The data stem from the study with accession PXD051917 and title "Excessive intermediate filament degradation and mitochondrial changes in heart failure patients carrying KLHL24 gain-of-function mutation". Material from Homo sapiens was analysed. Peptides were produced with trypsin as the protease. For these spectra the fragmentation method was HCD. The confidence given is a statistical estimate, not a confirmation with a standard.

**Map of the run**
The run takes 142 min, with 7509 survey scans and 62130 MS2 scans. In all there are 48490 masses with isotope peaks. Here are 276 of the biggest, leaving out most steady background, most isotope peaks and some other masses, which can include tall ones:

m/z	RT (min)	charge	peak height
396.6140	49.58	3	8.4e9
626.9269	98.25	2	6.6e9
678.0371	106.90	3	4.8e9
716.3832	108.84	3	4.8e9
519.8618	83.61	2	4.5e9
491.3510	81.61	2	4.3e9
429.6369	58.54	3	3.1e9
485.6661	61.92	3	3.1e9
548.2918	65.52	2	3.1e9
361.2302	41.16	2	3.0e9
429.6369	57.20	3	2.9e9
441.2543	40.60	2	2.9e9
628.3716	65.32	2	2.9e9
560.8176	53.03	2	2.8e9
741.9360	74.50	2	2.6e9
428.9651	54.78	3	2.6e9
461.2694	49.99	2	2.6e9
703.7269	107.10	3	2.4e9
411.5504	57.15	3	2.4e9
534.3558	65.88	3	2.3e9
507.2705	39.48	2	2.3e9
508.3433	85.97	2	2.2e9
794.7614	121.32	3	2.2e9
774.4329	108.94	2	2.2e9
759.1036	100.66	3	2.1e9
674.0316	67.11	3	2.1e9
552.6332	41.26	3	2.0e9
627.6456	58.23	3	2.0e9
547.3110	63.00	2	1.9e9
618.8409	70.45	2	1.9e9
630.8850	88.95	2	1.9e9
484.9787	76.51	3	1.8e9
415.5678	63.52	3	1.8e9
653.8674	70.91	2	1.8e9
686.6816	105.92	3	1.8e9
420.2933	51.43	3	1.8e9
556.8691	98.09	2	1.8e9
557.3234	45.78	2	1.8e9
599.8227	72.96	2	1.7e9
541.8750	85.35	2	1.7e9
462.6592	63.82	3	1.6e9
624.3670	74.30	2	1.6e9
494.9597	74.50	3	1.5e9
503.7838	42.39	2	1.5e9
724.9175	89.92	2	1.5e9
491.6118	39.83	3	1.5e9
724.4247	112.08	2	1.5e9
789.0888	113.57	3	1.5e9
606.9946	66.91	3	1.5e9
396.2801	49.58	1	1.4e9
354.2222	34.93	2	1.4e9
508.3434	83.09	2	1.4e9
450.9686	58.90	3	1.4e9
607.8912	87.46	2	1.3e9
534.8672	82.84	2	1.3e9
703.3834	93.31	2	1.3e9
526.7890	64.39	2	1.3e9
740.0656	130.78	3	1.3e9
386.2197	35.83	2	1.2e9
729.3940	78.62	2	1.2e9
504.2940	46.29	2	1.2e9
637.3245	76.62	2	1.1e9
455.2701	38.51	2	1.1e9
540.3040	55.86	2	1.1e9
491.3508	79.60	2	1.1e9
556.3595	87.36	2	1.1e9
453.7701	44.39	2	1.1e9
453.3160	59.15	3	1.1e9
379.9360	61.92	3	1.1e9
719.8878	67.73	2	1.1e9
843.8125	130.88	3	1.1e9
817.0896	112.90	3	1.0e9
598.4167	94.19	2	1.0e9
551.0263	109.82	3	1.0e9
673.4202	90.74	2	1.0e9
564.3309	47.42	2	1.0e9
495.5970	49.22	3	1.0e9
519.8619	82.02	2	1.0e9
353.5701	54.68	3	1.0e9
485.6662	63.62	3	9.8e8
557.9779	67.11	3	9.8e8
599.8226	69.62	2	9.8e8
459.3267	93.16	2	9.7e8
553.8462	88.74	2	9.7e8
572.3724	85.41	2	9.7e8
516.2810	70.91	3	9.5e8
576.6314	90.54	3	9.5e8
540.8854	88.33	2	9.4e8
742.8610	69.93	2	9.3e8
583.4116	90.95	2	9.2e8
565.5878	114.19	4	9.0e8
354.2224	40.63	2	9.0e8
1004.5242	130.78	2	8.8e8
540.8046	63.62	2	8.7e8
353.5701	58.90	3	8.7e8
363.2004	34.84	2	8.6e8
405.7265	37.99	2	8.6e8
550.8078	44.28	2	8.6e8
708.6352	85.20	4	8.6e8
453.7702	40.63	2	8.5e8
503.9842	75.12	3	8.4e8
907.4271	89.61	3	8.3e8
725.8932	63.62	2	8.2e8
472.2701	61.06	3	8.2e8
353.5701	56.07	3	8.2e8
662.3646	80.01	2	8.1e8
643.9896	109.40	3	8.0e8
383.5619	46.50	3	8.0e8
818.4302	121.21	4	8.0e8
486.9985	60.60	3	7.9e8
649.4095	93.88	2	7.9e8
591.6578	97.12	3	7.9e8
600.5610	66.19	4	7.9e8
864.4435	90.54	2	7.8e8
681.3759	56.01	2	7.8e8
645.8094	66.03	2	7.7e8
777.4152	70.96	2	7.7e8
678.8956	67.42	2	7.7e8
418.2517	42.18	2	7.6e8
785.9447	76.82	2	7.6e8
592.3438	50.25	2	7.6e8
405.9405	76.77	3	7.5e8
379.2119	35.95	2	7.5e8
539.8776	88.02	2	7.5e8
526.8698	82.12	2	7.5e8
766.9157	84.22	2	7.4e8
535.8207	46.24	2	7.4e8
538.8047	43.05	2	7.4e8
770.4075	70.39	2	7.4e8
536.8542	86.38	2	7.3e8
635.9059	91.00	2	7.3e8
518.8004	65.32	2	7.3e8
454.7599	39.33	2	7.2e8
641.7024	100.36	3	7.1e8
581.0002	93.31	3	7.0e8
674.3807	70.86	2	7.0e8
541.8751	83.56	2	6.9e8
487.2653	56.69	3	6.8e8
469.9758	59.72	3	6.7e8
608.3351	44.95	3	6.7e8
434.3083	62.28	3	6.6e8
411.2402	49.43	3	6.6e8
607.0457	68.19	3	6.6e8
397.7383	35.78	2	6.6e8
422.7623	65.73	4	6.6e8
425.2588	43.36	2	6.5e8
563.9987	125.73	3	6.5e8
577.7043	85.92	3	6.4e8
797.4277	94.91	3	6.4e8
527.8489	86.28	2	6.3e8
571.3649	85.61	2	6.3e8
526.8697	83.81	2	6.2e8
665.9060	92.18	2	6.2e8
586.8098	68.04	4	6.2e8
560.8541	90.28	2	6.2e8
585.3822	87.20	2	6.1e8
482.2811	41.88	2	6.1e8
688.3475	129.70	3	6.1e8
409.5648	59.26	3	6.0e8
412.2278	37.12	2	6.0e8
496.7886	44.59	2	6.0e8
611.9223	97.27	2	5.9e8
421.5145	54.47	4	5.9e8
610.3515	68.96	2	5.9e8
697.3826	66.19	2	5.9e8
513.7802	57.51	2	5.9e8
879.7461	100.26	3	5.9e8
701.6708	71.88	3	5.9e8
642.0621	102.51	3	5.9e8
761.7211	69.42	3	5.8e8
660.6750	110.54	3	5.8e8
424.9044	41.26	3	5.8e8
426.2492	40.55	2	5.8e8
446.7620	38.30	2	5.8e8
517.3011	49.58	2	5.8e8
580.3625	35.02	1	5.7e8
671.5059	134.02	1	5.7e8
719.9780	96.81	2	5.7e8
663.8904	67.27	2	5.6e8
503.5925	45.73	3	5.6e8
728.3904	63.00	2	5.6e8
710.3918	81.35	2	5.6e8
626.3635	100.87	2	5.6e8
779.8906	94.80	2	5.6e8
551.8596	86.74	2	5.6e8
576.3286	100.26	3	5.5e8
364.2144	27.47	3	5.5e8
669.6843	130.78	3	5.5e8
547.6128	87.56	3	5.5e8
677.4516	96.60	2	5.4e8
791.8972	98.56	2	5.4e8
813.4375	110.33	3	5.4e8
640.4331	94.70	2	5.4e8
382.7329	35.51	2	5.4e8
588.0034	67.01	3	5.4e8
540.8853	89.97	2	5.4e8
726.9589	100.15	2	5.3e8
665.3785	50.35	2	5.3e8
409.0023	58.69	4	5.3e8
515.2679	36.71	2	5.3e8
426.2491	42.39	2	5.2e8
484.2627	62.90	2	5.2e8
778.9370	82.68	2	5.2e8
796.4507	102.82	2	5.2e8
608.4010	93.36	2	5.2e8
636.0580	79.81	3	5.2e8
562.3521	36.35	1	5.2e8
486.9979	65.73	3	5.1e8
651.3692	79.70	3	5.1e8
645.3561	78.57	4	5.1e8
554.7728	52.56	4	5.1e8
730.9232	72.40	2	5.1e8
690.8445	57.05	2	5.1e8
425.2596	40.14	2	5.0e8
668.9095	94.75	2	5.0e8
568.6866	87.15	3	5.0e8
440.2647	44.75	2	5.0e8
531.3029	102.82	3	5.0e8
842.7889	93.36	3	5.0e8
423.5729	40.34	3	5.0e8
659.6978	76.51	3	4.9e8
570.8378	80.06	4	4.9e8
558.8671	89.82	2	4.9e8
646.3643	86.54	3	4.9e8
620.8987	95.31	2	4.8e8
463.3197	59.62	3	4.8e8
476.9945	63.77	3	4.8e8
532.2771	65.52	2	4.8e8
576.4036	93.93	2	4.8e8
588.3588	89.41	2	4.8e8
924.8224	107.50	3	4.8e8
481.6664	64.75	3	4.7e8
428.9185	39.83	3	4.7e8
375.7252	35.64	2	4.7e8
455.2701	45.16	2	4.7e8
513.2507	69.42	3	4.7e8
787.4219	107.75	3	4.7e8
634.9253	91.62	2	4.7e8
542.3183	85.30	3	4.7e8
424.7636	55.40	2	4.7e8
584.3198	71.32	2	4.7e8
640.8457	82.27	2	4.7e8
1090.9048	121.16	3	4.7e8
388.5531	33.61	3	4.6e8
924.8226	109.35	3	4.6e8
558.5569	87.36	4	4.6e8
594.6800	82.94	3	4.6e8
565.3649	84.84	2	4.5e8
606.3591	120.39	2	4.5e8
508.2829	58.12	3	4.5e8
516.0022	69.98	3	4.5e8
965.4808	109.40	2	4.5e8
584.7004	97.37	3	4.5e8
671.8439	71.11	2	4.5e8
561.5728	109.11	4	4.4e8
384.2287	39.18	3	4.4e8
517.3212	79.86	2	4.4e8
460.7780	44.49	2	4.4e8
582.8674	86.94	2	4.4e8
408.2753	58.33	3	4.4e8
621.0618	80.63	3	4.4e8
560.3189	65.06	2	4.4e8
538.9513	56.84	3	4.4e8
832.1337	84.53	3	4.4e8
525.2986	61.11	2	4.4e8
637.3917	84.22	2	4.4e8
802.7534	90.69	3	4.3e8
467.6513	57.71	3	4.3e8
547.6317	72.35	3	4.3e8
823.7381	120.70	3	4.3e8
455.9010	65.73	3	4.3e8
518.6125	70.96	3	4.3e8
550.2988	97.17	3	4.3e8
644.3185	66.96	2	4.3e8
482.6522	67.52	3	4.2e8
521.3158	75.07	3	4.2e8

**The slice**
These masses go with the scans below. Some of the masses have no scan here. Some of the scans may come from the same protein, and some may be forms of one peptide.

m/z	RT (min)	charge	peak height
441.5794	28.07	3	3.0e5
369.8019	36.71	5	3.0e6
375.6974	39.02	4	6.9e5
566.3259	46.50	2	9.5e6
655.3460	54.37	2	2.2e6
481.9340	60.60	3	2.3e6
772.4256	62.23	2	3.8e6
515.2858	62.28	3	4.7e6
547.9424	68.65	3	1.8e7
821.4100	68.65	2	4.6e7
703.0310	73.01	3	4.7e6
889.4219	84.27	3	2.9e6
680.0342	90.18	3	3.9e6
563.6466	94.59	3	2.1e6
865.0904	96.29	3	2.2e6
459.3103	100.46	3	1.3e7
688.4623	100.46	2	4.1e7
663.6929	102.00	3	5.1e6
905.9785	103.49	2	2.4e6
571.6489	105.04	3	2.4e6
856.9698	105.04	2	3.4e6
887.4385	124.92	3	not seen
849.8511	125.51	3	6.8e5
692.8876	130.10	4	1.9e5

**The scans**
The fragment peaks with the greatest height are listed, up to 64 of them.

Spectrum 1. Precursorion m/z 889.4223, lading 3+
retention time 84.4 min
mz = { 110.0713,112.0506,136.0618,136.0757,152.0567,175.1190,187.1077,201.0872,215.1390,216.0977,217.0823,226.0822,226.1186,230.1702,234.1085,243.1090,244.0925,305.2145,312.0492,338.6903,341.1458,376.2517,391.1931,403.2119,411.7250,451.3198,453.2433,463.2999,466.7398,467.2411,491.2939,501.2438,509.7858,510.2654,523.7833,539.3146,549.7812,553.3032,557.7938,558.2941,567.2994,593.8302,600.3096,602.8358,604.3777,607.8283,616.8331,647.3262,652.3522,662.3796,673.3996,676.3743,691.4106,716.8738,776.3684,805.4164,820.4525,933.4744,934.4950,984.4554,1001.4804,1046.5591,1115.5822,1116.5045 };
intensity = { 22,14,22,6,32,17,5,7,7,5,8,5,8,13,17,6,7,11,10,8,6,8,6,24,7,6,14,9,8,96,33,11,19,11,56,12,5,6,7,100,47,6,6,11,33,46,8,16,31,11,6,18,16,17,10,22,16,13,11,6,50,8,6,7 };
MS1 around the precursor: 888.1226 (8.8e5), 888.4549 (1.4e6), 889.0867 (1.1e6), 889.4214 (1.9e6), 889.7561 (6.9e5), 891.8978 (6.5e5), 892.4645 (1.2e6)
First choice: (+304.21)-WISENQDSADVDPQEHSFTR isolated at M+1 (confidence 0.99)
Marked peaks:
1001.4804 → y8
491.2939 → b1
604.3777 → b2
110.0713 → H immonium
175.1190 → y1
691.4106 → b3
820.4525 → b4
647.3262 → y5
305.2145 → intact tag
501.2438 → y8^2
510.2654 → y4
934.4950 → b5
776.3684 → y6
463.2999 → a1
1116.5045 → y9
673.3996 → b3-H2O
341.1458 → internal DPQ
984.4554 → y8-NH3

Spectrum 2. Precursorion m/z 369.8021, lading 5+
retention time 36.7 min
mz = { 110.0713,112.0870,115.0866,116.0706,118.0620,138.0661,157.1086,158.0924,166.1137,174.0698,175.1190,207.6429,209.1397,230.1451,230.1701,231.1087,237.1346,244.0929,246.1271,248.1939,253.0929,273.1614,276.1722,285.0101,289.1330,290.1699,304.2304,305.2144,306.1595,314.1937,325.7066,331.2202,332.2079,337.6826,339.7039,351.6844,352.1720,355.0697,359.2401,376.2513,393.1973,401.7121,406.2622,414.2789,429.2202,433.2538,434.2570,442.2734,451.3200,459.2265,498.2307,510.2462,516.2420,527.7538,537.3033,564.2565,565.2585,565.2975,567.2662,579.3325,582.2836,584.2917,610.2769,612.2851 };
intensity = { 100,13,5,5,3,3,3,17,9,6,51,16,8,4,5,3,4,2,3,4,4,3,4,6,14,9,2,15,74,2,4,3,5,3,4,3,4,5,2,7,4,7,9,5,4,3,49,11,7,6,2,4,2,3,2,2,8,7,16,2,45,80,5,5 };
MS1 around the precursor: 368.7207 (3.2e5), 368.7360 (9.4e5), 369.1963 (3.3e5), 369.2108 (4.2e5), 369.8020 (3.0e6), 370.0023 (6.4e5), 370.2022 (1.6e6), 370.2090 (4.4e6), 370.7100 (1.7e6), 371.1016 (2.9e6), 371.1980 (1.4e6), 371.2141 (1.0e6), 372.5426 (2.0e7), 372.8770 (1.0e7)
First choice: (+304.21)-HHVLHDQEVDRR (confidence 0.99)
Marked peaks:
110.0713 → H immonium
584.2917 → y9^2
175.1190 → y1
158.0924 → y1-NH3
305.2144 → intact tag
112.0870 → R-NH3 immonium
442.2734 → b1
166.1137 → y2^2
290.1699 → b2^2
209.1397 → internal HV-CO
401.7121 → y6^2
459.2265 → y7^2
414.2789 → a1
339.7039 → b3^2
393.1973 → y6-NH3^2
429.2202 → y3-NH3
253.0929 → internal HD
237.1346 → internal HV
352.1720 → y8^3
527.7538 → y8^2
331.2202 → y2
273.1614 → y4^2
337.6826 → y5^2
157.1086 → y1-H2O
579.3325 → b2
314.1937 → y2-NH3
244.0929 → internal DQ

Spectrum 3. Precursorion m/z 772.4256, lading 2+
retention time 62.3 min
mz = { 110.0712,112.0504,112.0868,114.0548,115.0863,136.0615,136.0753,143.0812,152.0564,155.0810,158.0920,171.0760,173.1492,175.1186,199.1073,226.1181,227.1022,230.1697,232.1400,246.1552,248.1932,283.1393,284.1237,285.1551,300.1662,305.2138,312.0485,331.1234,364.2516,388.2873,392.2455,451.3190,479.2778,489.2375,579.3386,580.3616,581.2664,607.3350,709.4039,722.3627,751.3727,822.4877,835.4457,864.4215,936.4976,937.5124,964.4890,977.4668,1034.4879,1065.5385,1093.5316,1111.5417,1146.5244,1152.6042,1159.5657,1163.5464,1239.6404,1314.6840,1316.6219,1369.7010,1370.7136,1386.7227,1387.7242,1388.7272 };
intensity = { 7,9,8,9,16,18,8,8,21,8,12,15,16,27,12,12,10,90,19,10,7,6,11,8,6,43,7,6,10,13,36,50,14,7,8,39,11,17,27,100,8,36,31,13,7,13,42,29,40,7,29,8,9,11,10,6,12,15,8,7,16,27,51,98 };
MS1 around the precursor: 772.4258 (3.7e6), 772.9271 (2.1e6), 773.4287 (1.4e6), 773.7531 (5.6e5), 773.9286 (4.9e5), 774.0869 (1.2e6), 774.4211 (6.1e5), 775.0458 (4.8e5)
First choice: (+304.21)-SSQDLEEK(+304.21) (confidence 0.99)
Marked peaks:
722.3627 → b4
451.3190 → y1
305.2138 → intact tag
964.4890 → b6
580.3616 → y2
822.4877 → y4
392.2455 → b1
835.4457 → b5
1093.5316 → b7
709.4039 → y3
607.3350 → b3
479.2778 → b2
937.5124 → y5
1152.6042 → y7
364.2516 → a1
579.3386 → a3
936.4976 → a6
1065.5385 → a7
331.1234 → internal SQD

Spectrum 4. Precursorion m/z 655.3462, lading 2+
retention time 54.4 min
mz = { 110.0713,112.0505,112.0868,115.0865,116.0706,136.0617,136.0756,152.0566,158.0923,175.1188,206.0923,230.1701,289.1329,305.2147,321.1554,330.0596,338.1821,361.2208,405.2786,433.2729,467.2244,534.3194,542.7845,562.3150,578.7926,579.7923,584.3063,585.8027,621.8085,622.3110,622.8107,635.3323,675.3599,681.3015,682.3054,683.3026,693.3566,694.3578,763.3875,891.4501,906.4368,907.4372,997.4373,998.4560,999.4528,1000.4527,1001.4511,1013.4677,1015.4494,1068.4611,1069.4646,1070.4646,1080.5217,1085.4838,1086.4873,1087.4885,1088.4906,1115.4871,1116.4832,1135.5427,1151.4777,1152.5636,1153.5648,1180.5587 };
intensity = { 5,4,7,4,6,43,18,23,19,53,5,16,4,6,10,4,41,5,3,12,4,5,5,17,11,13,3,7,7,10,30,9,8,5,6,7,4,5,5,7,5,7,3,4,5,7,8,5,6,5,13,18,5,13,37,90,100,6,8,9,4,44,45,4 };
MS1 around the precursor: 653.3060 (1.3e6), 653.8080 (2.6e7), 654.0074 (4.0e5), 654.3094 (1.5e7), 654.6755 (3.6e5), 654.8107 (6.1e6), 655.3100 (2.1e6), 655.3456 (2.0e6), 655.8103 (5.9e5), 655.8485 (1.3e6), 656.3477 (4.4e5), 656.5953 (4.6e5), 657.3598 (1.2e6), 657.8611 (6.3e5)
First choice: (+304.21)-GSGEQQIMR (confidence 0.98)
Marked peaks:
175.1188 → y1
338.1821 → y5^2
158.0923 → y1-NH3
635.3323 → b4
675.3599 → y5
112.0868 → R-NH3 immonium
891.4501 → b6
305.2147 → intact tag
763.3875 → b5
289.1329 → y2-NH3

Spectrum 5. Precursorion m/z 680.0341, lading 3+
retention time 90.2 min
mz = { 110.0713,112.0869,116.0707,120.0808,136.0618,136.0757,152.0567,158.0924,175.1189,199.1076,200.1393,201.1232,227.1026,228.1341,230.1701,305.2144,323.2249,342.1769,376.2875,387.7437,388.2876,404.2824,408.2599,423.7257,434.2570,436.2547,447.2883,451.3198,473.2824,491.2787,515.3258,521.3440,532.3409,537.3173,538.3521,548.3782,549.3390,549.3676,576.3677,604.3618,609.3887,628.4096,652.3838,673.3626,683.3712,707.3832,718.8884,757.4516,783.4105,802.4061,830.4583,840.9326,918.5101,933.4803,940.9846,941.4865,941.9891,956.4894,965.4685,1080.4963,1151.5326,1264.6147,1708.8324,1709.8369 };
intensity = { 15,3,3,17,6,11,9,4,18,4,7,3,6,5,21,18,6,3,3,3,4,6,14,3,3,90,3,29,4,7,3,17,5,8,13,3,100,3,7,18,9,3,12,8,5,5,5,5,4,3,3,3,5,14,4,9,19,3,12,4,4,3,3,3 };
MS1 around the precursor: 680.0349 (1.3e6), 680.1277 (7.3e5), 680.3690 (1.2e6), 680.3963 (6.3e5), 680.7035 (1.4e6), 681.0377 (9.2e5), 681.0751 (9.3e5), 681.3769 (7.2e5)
First choice: (+304.21)-ARLELADYEAENLAR (confidence 0.99)
Marked peaks:
305.2144 → intact tag
175.1189 → y1
965.4685 → y8
136.0757 → Y immonium
537.3173 → b7^2
673.3626 → y6
323.2249 → b3^2
683.3712 → b9^2
757.4516 → b4-NH3
718.8884 → b10^2
1151.5326 → y10
473.2824 → y4
783.4105 → b11^2
158.0924 → y1-NH3
1080.4963 → y9
1264.6147 → y11
112.0869 → R-NH3 immonium
387.7437 → b4^2
628.4096 → b3-NH3
802.4061 → y7
515.3258 → b2-NH3

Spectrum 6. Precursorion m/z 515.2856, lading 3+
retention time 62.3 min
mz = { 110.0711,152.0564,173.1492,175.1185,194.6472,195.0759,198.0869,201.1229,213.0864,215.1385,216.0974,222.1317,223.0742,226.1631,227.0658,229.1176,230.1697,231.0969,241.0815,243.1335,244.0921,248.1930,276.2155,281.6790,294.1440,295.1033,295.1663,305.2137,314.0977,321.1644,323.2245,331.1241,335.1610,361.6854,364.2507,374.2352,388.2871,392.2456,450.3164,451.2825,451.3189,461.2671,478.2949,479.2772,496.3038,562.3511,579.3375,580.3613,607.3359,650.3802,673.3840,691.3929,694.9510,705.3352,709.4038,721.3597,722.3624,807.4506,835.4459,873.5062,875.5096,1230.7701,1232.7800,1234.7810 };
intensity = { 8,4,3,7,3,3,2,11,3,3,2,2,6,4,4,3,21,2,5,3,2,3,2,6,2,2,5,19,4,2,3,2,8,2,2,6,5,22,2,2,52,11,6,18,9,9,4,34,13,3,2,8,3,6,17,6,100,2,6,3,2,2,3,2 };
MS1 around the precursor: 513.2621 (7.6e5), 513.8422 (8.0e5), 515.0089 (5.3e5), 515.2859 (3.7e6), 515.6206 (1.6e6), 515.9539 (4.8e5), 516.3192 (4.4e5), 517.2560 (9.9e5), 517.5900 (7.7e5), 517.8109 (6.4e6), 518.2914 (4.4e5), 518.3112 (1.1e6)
The same neutral mass as scan 3, at another charge and at about the same time. Recurring here: scan 3's b1, b2, b3, b4, b5, y1, y2 and y3.
First choice: (+304.21)-SSQDLEEK(+304.21) (confidence 0.99)
Marked peaks:
722.3624 → b4
451.3189 → y1
580.3613 → y2
392.2456 → b1
305.2137 → intact tag
479.2772 → b2
709.4038 → y3
607.3359 → b3
201.1229 → internal DL-CO
461.2671 → b2-H2O
562.3511 → y2-H2O
691.3929 → y3-H2O
705.3352 → b4-NH3
281.6790 → y2-H2O^2
835.4459 → b5
579.3375 → a3
226.1631 → y1^2
215.1385 → internal LE-CO
243.1335 → internal LE
229.1176 → internal DL
244.0921 → internal QD
364.2507 → a1
807.4506 → a5
216.0974 → internal SQ
331.1241 → internal SQD
198.0869 → internal SQ-H2O
451.2825 → a2

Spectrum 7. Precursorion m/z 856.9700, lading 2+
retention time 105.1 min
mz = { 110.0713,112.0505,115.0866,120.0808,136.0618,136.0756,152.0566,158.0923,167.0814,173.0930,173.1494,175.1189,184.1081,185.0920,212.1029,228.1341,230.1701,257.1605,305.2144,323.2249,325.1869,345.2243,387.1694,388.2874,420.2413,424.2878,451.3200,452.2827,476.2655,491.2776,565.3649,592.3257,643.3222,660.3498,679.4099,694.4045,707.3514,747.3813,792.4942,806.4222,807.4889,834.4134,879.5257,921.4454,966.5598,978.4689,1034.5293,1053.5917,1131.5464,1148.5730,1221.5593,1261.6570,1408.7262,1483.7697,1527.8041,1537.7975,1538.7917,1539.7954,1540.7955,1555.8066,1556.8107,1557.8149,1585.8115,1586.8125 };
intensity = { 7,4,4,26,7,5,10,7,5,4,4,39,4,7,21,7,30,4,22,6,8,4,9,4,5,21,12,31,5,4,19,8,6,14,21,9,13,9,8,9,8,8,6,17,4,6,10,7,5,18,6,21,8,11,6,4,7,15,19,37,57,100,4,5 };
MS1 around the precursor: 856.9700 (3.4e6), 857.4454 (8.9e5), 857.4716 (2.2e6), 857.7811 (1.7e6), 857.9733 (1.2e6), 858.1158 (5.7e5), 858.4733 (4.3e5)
First choice: (+304.21)-FLNLSSSPSMAVR (confidence 0.99)
Marked peaks:
175.1189 → y1
452.2827 → b1
120.0808 → F immonium
305.2144 → intact tag
1261.6570 → y12
424.2878 → a1
679.4099 → b3
565.3649 → b2
1148.5730 → y11
921.4454 → y9
660.3498 → y6
1034.5293 → y10
387.1694 → internal PSMA
747.3813 → y7
792.4942 → b4
834.4134 → y8
1053.5917 → b7
158.0923 → y1-NH3
643.3222 → y6-NH3
879.5257 → b5
1131.5464 → y11-NH3
476.2655 → y4
966.5598 → b6
257.1605 → y2-NH3
345.2243 → y3

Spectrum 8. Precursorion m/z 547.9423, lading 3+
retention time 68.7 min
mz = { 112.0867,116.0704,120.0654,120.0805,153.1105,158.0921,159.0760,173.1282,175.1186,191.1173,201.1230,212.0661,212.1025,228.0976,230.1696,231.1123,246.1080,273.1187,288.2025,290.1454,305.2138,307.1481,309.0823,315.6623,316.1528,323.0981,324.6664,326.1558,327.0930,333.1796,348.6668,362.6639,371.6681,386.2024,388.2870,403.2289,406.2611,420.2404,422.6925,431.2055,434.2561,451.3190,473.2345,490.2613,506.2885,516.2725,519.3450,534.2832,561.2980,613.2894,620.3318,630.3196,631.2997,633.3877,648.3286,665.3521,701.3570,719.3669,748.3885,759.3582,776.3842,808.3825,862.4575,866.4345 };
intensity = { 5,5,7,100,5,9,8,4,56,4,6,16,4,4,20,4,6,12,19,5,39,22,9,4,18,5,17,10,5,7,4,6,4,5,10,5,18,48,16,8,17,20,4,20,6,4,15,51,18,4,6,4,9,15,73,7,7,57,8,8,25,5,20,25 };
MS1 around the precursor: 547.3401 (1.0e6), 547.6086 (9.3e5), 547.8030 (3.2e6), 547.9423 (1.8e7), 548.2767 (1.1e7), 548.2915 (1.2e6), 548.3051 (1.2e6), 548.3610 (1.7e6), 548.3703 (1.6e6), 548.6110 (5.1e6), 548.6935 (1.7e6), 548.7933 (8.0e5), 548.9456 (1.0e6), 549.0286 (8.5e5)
First choice: (+304.21)-DNNQFASASLDR (confidence 0.99)
Marked peaks:
120.0805 → F immonium
648.3286 → b3
719.3669 → y7
175.1186 → y1
534.2832 → b2
420.2404 → b1
305.2138 → intact tag
776.3842 → b4
866.4345 → y8
490.2613 → y4
561.2980 → y5
316.1528 → y6-NH3^2
324.6664 → y6^2
273.1187 → y2-NH3
158.0921 → y1-NH3
631.2997 → b3-NH3
159.0760 → internal AS
748.3885 → a4
759.3582 → b4-NH3
701.3570 → y7-H2O
246.1080 → internal SAS
506.2885 → a2
620.3318 → a3
201.1230 → internal SL
403.2289 → y3
386.2024 → y3-NH3
112.0867 → R-NH3 immonium
290.1454 → y2
228.0976 → internal SAS-H2O
315.6623 → y6-H2O^2
173.1282 → internal SL-CO
473.2345 → y4-NH3
516.2725 → b2-H2O
630.3196 → b3-H2O

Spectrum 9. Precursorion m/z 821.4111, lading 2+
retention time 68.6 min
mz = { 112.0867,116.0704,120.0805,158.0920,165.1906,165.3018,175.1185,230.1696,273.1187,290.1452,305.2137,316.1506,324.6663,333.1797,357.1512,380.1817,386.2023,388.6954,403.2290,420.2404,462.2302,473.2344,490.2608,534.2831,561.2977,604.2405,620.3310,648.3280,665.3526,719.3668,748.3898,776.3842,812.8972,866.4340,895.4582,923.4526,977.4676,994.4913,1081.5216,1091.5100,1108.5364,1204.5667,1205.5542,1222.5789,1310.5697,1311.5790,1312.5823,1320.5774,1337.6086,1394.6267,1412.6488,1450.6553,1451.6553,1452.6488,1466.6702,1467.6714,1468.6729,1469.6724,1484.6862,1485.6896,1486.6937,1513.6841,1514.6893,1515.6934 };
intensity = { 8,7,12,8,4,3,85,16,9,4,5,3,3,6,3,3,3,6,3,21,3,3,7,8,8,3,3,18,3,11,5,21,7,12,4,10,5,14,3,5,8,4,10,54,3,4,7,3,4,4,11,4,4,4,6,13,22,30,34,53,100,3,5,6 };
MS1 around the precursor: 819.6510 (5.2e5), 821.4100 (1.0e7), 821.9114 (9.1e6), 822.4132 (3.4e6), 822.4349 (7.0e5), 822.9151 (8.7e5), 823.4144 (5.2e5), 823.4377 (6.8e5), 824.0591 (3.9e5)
The same neutral mass as scan 8, in a different charge state and at about the same time. Recurring here: scan 8's y1, y2, y3, y4, y5, y6^2, y7 and y8.
First choice: (+304.21)-DNNQFASASLDR (confidence 0.99)
Marked peaks:
175.1185 → y1
1222.5789 → y11
420.2404 → b1
776.3842 → b4
648.3280 → b3
994.4913 → b6
866.4340 → y8
120.0805 → F immonium
719.3668 → y7
1205.5542 → y11-NH3
923.4526 → b5
273.1187 → y2-NH3
112.0867 → R-NH3 immonium
534.2831 → b2
1108.5364 → y10
561.2977 → y5
158.0920 → y1-NH3
490.2608 → y4
812.8972 → parent-NH3^2
1091.5100 → y10-NH3
748.3898 → a4
977.4676 → b6-NH3
305.2137 → intact tag
290.1452 → y2
1204.5667 → y11-H2O
895.4582 → a5
357.1512 → internal NNQ
403.2290 → y3
386.2023 → y3-NH3
620.3310 → a3
1081.5216 → b7
324.6663 → y6^2
473.2344 → y4-NH3
316.1506 → internal SLD

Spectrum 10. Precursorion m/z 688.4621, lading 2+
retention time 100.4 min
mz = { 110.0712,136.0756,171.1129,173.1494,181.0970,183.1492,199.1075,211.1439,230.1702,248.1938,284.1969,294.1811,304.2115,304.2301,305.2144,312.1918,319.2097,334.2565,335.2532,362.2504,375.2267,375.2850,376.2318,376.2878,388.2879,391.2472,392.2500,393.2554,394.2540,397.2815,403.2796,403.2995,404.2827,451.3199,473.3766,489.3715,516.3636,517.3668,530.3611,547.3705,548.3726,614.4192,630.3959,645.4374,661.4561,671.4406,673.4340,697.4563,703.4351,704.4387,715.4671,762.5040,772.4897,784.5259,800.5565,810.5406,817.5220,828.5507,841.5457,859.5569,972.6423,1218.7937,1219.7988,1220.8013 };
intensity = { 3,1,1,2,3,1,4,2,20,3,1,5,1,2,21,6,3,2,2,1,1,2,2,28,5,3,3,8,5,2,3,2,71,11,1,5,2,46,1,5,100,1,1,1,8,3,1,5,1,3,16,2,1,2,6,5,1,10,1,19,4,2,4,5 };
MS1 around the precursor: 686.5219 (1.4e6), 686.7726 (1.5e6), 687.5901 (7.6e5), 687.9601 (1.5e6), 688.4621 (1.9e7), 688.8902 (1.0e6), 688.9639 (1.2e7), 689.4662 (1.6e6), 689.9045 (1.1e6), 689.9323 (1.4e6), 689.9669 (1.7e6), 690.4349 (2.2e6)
First choice: (+304.21)-VLPTIPK(+304.21) (confidence 0.99)
Marked peaks:
548.3726 → y2
404.2827 → b1
517.3668 → b2
376.2878 → a1
305.2144 → intact tag
859.5569 → y5
715.4671 → b4
451.3199 → y1
828.5507 → b5
661.4561 → y3
800.5565 → a5
312.1918 → internal LPT
294.1811 → internal LPT-H2O
697.4563 → b4-H2O
489.3715 → a2
810.5406 → b5-H2O
199.1075 → internal PT
972.6423 → y6
181.0970 → internal PT-H2O
211.1439 → internal LP
762.5040 → y4
171.1129 → internal PT-CO
841.5457 → y5-H2O
614.4192 → b3
183.1492 → internal LP-CO
530.3611 → y2-H2O

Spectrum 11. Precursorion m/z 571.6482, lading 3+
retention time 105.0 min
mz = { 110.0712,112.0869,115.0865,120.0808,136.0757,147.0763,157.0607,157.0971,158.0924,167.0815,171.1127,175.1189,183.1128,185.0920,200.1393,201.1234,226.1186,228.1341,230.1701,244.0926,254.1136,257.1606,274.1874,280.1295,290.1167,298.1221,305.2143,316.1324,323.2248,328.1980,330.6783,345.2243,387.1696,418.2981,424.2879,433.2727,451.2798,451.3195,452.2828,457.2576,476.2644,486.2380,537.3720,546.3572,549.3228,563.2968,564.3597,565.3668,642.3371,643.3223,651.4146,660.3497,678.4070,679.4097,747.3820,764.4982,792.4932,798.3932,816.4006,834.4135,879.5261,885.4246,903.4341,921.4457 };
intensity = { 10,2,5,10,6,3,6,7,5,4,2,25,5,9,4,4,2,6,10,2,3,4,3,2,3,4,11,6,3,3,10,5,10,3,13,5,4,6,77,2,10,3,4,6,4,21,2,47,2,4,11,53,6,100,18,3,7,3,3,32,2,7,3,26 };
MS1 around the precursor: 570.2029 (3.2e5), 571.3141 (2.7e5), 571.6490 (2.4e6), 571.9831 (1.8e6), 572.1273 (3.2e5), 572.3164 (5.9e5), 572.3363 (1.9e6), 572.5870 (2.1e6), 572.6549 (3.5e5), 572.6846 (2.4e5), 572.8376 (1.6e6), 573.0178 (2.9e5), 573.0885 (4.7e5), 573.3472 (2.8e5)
The same neutral mass as scan 7, in a different charge state and at about the same time. Recurring here: that scan's b5, y1, y3, y4, y6, y7, y8 and y9.
First choice: (+304.21)-FLNLSSSPSMAVR (confidence 0.99)
Marked peaks:
679.4097 → b3
452.2828 → b1
660.3497 → y6
565.3668 → b2
834.4135 → y8
921.4457 → y9
175.1189 → y1
563.2968 → y5
747.3820 → y7
424.2879 → a1
651.4146 → a3
305.2143 → intact tag
120.0808 → F immonium
330.6783 → y6^2
387.1696 → internal PSMA
476.2644 → y4
185.0920 → internal SP
157.0971 → internal SP-CO
792.4932 → b4
228.1341 → internal LN
316.1324 → internal PSM
345.2243 → y3
158.0924 → y1-NH3
183.1128 → internal LS-H2O
537.3720 → a2
298.1221 → internal PSM-H2O
643.3223 → y6-NH3
167.0815 → internal SP-H2O
201.1234 → internal LS
200.1393 → internal LN-CO
257.1606 → y2-NH3
328.1980 → y3-NH3
290.1167 → internal SMA
274.1874 → y2
816.4006 → y8-H2O
903.4341 → y9-H2O
764.4982 → a4
486.2380 → internal PSMAV
879.5261 → b5
112.0869 → R-NH3 immonium
642.3371 → y6-H2O
171.1127 → internal AV

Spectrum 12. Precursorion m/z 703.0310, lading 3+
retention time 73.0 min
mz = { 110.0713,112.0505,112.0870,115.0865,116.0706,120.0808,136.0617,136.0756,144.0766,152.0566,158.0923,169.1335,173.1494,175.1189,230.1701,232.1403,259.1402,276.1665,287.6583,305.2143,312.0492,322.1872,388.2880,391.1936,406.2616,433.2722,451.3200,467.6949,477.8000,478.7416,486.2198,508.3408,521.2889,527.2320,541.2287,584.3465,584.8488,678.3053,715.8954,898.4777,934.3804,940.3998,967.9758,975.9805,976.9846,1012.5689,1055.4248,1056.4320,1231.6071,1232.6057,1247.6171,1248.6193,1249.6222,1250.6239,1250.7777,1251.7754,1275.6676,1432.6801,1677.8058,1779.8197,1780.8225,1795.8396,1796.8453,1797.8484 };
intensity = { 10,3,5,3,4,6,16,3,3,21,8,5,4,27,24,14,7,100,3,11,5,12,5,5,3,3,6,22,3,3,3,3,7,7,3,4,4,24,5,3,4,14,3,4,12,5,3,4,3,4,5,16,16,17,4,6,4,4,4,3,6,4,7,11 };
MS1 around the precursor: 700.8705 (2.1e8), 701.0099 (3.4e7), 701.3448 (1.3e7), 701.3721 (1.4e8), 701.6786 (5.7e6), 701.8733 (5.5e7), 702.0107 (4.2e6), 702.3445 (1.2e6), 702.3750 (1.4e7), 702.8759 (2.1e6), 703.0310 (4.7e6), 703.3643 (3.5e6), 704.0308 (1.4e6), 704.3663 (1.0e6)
First choice: (+304.21)-TDK(+304.21)VDFDSAEDTR (confidence 0.99)
Marked peaks:
276.1665 → y2
175.1189 → y1
678.3053 → y6
940.3998 → y8
305.2143 → intact tag
158.0923 → y1-NH3
259.1402 → y2-NH3
521.2889 → b2
120.0808 → F immonium
112.0870 → R-NH3 immonium
391.1936 → y3
584.8488 → b5^2 isotope
584.3465 → b5^2
1056.4320 → y9 isotope
406.2616 → b1
1055.4248 → y9

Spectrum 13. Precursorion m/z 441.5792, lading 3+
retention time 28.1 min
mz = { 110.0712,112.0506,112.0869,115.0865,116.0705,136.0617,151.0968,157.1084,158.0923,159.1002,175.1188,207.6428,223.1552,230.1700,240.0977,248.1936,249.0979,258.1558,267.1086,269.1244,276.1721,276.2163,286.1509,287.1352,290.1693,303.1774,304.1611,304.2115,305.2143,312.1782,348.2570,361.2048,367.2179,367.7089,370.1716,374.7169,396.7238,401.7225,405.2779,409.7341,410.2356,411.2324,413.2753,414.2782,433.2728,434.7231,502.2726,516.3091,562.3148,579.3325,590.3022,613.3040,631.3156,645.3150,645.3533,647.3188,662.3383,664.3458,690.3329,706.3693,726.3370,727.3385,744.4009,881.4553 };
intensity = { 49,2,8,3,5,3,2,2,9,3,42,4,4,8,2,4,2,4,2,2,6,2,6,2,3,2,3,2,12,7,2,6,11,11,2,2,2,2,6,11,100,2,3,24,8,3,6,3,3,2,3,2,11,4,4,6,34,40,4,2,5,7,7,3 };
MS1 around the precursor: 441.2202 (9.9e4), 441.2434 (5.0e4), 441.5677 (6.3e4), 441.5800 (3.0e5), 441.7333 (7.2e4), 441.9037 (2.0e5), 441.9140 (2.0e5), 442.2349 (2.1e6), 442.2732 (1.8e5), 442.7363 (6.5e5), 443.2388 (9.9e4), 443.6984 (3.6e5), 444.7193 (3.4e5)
First choice: (+304.21)-HHIEAQQR (confidence 0.99)
Marked peaks:
110.0712 → H immonium
175.1188 → y1
414.2782 → a1
305.2143 → intact tag
631.3156 → y5
158.0923 → y1-NH3
112.0869 → R-NH3 immonium
744.4009 → y6
502.2726 → y4
286.1509 → y2-NH3
881.4553 → y7
290.1693 → b2^2
303.1774 → y2
579.3325 → b2
157.1084 → y1-H2O
411.2324 → b4^2
613.3040 → y5-H2O

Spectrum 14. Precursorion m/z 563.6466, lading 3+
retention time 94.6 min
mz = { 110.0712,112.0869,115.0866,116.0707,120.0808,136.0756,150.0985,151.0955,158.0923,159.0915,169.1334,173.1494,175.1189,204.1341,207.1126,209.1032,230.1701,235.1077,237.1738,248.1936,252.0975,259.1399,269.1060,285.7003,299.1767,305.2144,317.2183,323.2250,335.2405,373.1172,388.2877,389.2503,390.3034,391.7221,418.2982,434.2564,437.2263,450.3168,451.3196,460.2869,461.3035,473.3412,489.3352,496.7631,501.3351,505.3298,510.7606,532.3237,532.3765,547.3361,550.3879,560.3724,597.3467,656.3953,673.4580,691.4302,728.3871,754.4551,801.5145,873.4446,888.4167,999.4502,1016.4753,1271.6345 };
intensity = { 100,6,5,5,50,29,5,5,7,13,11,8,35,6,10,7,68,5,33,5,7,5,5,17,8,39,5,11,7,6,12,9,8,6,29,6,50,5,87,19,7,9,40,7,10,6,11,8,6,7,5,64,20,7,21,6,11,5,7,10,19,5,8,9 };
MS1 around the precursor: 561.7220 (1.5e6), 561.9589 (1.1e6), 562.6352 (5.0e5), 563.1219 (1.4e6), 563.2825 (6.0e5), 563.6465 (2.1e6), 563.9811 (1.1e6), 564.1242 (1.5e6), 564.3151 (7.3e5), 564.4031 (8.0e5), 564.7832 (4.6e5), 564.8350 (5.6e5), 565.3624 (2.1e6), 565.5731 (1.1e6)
First choice: (+304.21)-IAALQC(+57.02)MHALTR (confidence 0.99)
Marked peaks:
110.0712 → H immonium
560.3724 → b3
489.3352 → b2
305.2144 → intact tag
175.1189 → y1
418.2982 → b1
673.4580 → b4
597.3467 → y5
888.4167 → y7
460.2869 → y4
728.3871 → y6
389.2503 → y3
1271.6345 → y11
1016.4753 → y8
299.1767 → y5^2
390.3034 → a1
209.1032 → internal HA
158.0923 → y1-NH3
801.5145 → b5
532.3765 → a3
112.0869 → R-NH3 immonium
999.4502 → y8-NH3
259.1399 → y2-NH3
269.1060 → internal MH

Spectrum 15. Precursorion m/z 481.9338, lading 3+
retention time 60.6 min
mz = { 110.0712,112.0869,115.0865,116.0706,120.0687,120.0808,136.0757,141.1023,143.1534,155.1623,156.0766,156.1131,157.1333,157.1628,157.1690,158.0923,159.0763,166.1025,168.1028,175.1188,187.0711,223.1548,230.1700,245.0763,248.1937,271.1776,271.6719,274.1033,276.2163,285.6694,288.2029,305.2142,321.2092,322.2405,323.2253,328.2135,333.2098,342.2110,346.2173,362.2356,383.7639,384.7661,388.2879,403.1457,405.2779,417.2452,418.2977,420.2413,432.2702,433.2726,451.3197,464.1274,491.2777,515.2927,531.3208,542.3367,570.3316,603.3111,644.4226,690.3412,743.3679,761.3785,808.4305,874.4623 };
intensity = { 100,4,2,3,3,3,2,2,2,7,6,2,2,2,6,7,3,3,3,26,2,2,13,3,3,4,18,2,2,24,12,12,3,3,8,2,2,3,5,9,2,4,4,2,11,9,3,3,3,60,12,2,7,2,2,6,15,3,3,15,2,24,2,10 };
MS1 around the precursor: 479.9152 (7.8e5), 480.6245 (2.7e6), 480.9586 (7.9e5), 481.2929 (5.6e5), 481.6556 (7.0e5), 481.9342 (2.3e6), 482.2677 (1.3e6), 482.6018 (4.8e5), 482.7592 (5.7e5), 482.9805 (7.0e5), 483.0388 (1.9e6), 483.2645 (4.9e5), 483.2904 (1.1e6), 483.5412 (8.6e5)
First choice: (+304.21)-GAHLASADELR (confidence 0.99)
Marked peaks:
110.0712 → H immonium
433.2726 → b2
175.1188 → y1
761.3785 → y7
285.6694 → b3^2
570.3316 → b3
690.3412 → y6
305.2142 → intact tag
288.2029 → y2
405.2779 → a2
874.4623 → y8
417.2452 → y3
362.2356 → b1
158.0923 → y1-NH3
542.3367 → a3
112.0869 → R-NH3 immonium
271.1776 → y2-NH3
245.0763 → internal DE
603.3111 → y5
159.0763 → internal AS
342.2110 → b4^2
274.1033 → internal SAD
187.0711 → internal AD
333.2098 → b4-H2O^2
743.3679 → y7-H2O
403.1457 → internal SADE

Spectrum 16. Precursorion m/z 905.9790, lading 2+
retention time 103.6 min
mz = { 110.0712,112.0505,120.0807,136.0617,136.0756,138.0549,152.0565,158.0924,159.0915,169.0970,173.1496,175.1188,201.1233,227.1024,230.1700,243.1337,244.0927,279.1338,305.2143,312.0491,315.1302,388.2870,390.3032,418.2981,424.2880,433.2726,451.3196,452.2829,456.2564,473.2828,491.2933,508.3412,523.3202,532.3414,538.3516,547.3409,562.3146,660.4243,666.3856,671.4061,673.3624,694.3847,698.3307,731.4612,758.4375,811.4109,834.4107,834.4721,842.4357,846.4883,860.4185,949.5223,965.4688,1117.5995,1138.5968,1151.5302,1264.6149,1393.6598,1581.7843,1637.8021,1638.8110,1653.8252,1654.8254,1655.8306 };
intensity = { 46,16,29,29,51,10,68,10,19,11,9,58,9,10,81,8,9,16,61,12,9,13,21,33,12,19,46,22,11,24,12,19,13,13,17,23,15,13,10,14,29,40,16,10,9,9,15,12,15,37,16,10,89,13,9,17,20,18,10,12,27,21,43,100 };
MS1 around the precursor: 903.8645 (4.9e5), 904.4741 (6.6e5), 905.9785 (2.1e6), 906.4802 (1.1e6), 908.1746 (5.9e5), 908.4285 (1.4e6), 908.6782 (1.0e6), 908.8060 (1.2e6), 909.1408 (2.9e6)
Against scan 5, the neutral mass is about 227.14 Da lighter. Shared peaks include that scan's y1, y4, y6, y8, y10 and y11.
First choice: (+304.21)-LELADYEAENLAR (confidence 0.99)
Marked peaks:
965.4688 → y8
305.2143 → intact tag
175.1188 → y1
136.0756 → Y immonium
846.4883 → b5
418.2981 → b1
673.3624 → y6
473.2828 → y4
547.3409 → b2
390.3032 → a1
1264.6149 → y11
1393.6598 → y12
1151.5302 → y10
660.4243 → b3
456.2564 → y4-NH3
158.0924 → y1-NH3
731.4612 → b4
1138.5968 → b7
315.1302 → internal AEN

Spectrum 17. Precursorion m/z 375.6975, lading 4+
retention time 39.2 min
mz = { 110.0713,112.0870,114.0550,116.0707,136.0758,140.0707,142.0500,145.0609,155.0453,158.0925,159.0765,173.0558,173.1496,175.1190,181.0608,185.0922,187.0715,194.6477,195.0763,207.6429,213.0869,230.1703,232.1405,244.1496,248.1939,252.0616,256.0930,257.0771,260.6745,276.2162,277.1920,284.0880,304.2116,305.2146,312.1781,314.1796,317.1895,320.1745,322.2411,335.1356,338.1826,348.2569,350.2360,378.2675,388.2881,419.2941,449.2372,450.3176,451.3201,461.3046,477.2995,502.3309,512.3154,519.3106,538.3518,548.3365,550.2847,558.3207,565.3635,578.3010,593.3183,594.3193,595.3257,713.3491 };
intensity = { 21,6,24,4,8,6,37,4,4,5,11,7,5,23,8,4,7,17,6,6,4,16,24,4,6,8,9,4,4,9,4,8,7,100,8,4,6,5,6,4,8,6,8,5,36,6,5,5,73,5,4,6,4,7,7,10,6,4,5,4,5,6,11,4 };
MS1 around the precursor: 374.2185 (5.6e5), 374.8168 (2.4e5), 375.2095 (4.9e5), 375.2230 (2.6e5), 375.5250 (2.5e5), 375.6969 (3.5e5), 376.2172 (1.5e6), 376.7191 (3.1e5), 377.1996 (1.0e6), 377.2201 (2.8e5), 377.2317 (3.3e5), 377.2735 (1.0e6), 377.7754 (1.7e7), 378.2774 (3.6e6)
First choice: (+304.21)-PQEQYTHHR (confidence 0.90)
Marked peaks:
305.2146 → intact tag
175.1190 → y1
110.0713 → H immonium
312.1781 → y2
136.0758 → Y immonium
550.2847 → y4
502.3309 → a2
112.0870 → R-NH3 immonium
158.0925 → y1-NH3
449.2372 → y3
713.3491 → y5
512.3154 → b2-H2O

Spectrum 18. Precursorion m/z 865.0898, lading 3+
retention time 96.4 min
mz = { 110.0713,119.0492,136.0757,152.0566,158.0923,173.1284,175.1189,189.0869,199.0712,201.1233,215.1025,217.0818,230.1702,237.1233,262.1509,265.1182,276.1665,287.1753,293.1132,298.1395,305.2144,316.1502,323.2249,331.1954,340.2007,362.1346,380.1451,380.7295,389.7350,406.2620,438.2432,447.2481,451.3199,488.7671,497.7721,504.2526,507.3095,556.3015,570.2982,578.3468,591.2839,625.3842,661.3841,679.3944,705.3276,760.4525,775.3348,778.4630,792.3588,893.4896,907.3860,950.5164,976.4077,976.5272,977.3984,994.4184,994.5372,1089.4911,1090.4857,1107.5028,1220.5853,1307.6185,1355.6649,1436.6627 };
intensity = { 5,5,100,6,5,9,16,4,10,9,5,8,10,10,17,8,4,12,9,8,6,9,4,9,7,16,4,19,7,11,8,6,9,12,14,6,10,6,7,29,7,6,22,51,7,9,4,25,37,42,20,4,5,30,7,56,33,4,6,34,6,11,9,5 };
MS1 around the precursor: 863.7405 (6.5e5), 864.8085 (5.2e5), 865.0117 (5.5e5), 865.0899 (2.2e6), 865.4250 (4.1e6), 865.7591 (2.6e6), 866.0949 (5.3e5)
First choice: (+304.21)-TTATVDTYESLLSDSNSNQSR (confidence 0.99)
Marked peaks:
136.0757 → Y immonium
994.4184 → y9
679.3944 → b4
893.4896 → b6
792.3588 → y7
1107.5028 → y10
994.5372 → b7
976.5272 → b7-H2O
578.3468 → b3
778.4630 → b5
661.3841 → b4-H2O
907.3860 → y8
262.1509 → y2
175.1189 → y1
362.1346 → internal DTY-H2O
406.2620 → b1
1307.6185 → y12
237.1233 → internal TY-CO
507.3095 → b2
199.0712 → internal DT-H2O
316.1502 → internal TVD
293.1132 → internal YE
760.4525 → b5-H2O
1355.6649 → b10-H2O
173.1284 → internal TV-CO
201.1233 → internal TV
265.1182 → internal TY
298.1395 → internal TVD-H2O
217.0818 → internal DT
591.2839 → y5
705.3276 → y6
977.3984 → y9-NH3
305.2144 → intact tag
504.2526 → y4
1220.5853 → y11
1090.4857 → y10-NH3
976.4077 → y9-H2O
215.1025 → internal VD
1436.6627 → y13
158.0923 → y1-NH3
1089.4911 → y10-H2O
775.3348 → y7-NH3
189.0869 → internal DT-CO
380.1451 → internal DTY

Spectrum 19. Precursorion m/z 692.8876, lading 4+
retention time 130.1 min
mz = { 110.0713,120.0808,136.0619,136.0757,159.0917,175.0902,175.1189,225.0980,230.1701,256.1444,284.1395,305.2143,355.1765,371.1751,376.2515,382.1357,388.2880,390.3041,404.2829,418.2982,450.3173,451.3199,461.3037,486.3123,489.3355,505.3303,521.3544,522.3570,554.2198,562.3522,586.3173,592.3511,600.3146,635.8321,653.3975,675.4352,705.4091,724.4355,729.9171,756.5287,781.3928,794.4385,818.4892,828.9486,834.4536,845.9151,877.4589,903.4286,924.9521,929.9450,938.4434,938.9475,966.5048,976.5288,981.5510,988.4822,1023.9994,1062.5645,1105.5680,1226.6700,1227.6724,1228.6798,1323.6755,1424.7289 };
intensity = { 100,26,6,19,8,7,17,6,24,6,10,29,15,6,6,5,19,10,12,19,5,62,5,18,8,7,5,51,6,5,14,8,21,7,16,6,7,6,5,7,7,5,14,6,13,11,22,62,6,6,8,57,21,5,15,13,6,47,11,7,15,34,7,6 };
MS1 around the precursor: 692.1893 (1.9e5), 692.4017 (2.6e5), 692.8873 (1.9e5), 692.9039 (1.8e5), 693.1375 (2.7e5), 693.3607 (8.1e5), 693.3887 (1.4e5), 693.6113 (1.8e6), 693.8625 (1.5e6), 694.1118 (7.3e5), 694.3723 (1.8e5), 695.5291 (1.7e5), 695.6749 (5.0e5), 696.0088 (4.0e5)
First choice: (+304.21)-SFK(+304.21)PDFGAESIYGGFLLGVR (confidence 0.90)
Marked peaks:
305.2143 → intact tag
120.0808 → F immonium
136.0757 → Y immonium
486.3123 → b3^2
175.1189 → y1
981.5510 → y9
818.4892 → y8
592.3511 → b5^2
828.9486 → b10-H2O^2
794.4385 → b9^2
729.9171 → b8^2

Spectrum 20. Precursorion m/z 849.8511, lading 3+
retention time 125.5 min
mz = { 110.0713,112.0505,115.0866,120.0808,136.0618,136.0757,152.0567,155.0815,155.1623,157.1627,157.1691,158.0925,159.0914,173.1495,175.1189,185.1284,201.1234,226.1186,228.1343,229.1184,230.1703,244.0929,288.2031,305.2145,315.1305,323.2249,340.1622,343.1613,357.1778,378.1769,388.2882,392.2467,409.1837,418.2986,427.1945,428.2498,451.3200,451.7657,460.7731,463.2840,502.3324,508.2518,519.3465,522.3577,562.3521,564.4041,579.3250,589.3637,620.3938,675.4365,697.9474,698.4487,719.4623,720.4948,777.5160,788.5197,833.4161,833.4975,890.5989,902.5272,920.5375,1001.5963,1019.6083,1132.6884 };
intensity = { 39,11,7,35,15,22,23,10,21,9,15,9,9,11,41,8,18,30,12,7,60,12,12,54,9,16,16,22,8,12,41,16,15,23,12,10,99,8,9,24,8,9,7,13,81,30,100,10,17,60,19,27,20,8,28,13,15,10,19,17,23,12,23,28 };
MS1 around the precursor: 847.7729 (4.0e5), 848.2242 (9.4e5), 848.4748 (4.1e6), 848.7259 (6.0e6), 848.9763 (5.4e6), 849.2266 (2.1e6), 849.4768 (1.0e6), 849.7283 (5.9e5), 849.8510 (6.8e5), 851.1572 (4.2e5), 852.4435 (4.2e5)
First choice: (+304.21)-ITTVNSVLPQNSVLGGVLK(+304.21) (confidence 0.99)
Marked peaks:
451.3200 → y1
305.2145 → intact tag
564.4041 → y2
1132.6884 → b8
777.5160 → y5
1019.6083 → b7
920.5375 → b6
418.2986 → b1
719.4623 → b4
890.5989 → y6
620.3938 → b3
902.5272 → b6-H2O
340.1622 → internal PQN
427.1945 → internal PQNS
1001.5963 → b7-H2O
228.1343 → internal LGG
833.4975 → b5
720.4948 → y4
519.3465 → b2

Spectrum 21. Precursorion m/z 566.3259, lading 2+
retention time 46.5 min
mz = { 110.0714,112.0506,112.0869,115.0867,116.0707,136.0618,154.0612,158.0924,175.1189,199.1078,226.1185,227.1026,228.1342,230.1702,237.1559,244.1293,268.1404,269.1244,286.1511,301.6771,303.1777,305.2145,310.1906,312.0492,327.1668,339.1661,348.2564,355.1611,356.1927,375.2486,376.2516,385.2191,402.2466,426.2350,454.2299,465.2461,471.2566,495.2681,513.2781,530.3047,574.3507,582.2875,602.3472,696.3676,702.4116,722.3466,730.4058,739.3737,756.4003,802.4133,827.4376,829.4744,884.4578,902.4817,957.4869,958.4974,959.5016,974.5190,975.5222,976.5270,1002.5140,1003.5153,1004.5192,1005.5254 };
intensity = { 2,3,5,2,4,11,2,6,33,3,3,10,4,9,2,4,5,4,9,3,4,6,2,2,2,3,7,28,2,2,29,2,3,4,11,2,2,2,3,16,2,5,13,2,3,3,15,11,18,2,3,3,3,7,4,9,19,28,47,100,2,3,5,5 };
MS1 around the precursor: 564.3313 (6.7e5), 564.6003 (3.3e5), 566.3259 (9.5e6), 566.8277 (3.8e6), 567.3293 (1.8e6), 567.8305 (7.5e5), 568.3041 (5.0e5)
First choice: (+304.21)-APEQVQR (confidence 0.99)
Marked peaks:
175.1189 → y1
376.2516 → b1
355.1611 → internal PEQ
756.4003 → y6
530.3047 → y4
730.4058 → b4
602.3472 → b3
454.2299 → internal PEQV
739.3737 → y6-NH3
286.1511 → y2-NH3
348.2564 → a1
305.2145 → intact tag
158.0924 → y1-NH3
582.2875 → internal PEQVQ
112.0869 → R-NH3 immonium
303.1777 → y2
829.4744 → b5
402.2466 → y3
513.2781 → y4-NH3
702.4116 → a4
385.2191 → y3-NH3
574.3507 → a3
356.1927 → internal QVQ

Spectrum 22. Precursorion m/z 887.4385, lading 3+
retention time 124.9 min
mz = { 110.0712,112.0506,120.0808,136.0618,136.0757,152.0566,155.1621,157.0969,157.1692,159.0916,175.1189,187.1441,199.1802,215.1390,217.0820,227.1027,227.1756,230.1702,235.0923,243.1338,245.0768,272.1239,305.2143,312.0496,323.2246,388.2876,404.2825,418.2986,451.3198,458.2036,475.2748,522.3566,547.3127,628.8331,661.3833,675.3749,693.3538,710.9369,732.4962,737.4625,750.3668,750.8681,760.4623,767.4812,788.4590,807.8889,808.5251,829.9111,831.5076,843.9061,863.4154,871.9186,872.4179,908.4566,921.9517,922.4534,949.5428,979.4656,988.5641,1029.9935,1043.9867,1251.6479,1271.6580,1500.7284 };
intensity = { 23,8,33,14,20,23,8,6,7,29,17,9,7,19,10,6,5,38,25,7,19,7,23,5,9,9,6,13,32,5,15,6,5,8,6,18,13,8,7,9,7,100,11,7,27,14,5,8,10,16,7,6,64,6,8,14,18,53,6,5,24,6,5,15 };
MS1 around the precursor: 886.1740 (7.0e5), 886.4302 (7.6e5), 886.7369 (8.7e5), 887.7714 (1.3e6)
First choice: (+304.21)-RYLPDGSYEDWGVDELIITD (confidence 0.99)
Marked peaks:
750.8681 → b10^2
872.4179 → b12^2
979.4656 → b14^2
159.0916 → W immonium
235.0923 → y2
1043.9867 → b15^2
305.2143 → intact tag
136.0757 → Y immonium
215.1390 → internal IT
245.0768 → internal ED
949.5428 → b5
843.9061 → b11^2
475.2748 → b5^2
1500.7284 → b10
922.4534 → b13^2 isotope
693.3538 → b9^2
217.0820 → y2-H2O
737.4625 → b3
187.1441 → internal IT-CO
921.9517 → b13^2
628.8331 → b8^2
243.1338 → internal EL
863.4154 → b12-H2O^2
199.1802 → internal LI-CO
272.1239 → internal GVD
157.0969 → internal GV
227.1756 → internal LI
458.2036 → internal DWGV

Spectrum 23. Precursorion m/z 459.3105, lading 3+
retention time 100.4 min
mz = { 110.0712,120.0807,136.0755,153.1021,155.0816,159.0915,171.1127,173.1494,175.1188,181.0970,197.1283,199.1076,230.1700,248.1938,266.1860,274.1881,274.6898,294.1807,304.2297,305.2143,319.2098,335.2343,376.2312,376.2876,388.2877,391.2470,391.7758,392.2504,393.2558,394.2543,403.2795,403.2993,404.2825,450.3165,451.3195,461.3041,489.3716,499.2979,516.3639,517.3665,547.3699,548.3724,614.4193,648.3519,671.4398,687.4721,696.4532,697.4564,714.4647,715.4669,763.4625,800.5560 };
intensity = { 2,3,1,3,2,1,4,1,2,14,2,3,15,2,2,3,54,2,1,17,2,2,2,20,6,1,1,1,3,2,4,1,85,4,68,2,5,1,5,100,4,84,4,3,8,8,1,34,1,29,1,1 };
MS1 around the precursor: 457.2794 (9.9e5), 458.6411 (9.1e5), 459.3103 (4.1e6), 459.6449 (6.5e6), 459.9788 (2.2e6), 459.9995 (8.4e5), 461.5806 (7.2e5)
Same neutral mass as scan 10, in a different charge state and at about the same time. The peaks in common include that scan's b1, b2, b3, b4, y1 and y2.
First choice: (+304.21)-VLPTIPK(+304.21) (confidence 0.99)
Marked peaks:
517.3665 → b2
404.2825 → b1
548.3724 → y2
451.3195 → y1
274.6898 → y2^2
697.4564 → b4-H2O
715.4669 → b4
376.2876 → a1
305.2143 → intact tag
181.0970 → internal PT-H2O
687.4721 → a4
489.3716 → a2
171.1127 → internal PT-CO
614.4193 → b3
199.1076 → internal PT

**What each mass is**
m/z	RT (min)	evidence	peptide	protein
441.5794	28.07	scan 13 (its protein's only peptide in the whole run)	(+304.21)-HHIEAQQR	HERC1 (rests on one peptide)
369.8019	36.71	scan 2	(+304.21)-HHVLHDQEVDRR	OGDHL
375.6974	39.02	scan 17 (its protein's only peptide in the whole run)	(+304.21)-PQEQYTHHR	SGCD (rests on one peptide)
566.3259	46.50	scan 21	(+304.21)-APEQVQR	OGDHL
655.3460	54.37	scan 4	(+304.21)-GSGEQQIMR	SUSD5
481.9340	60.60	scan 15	(+304.21)-GAHLASADELR	SUSD5
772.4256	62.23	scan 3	(+304.21)-SSQDLEEK(+304.21)	OGDHL
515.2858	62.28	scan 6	(+304.21)-SSQDLEEK(+304.21)	OGDHL
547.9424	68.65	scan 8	(+304.21)-DNNQFASASLDR	COPB2
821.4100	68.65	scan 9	(+304.21)-DNNQFASASLDR	COPB2
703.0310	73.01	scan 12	(+304.21)-TDK(+304.21)VDFDSAEDTR	DENND4C
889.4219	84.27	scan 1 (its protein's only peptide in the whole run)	(+304.21)-WISENQDSADVDPQEHSFTR isolated at M+1	HERC1 (rests on one peptide)
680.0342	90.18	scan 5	(+304.21)-ARLELADYEAENLAR	RGS6
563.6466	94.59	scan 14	(+304.21)-IAALQC(+57.02)MHALTR	MMS19
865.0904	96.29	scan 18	(+304.21)-TTATVDTYESLLSDSNSNQSR	DENND4C
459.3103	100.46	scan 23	(+304.21)-VLPTIPK(+304.21)	COPB2 (or a close relative)
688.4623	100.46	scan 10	(+304.21)-VLPTIPK(+304.21)	COPB2 (or a close relative)
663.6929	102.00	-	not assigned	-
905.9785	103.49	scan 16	(+304.21)-LELADYEAENLAR	RGS6
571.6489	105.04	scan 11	(+304.21)-FLNLSSSPSMAVR	MMS19
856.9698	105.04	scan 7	(+304.21)-FLNLSSSPSMAVR	MMS19
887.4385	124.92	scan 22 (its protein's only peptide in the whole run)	(+304.21)-RYLPDGSYEDWGVDELIITD	POLR2F (rests on one peptide)
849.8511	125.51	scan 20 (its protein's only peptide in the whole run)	(+304.21)-ITTVNSVLPQNSVLGGVLK(+304.21)	RNF169 (rests on one peptide)
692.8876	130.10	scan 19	(+304.21)-SFK(+304.21)PDFGAESIYGGFLLGVR	COPB2

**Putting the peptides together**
- Scans 1 and 13: 2 peptides of Probable E3 ubiquitin-protein ligase HERC1 (HERC1, Q15751). These scans cover residues 1326-1345 and 1745-1752 of its 4861 residues.
- Scans 2, 3, 6 and 21: 3 peptides of 2-oxoglutarate dehydrogenase-like, mitochondrial (OGDHL, Q9ULD0). These scans cover residues 674-685, 880-886 and 903-910 of its 1010 residues.
- Scans 4 and 15: 2 peptides of Sushi domain-containing protein 5 (SUSD5, O60279). These scans cover residues 65-75 and 104-112 of its 629 residues.
- Scans 5 and 16: 2 peptides of Regulator of G-protein signaling 6 (RGS6, P49758). These scans cover residues 144-158 of its 472 residues.
- Scans 7, 11 and 14: 2 peptides of MMS19 nucleotide excision repair protein homolog (MMS19, Q96T76). These scans cover residues 959-983 of its 1030 residues.
- Scans 8, 9, 10, 19 and 23: 3 peptides of Coatomer subunit beta' (COPB2, P35606). These scans cover residues 154-165, 423-442 and 609-615 of its 906 residues. 1 of the peptides could also come from a close relative.
- Scans 12 and 18: 2 peptides of DENN domain-containing protein 4C (DENND4C, Q5VZ89). These scans cover residues 661-673 and 1149-1169 of its 1909 residues.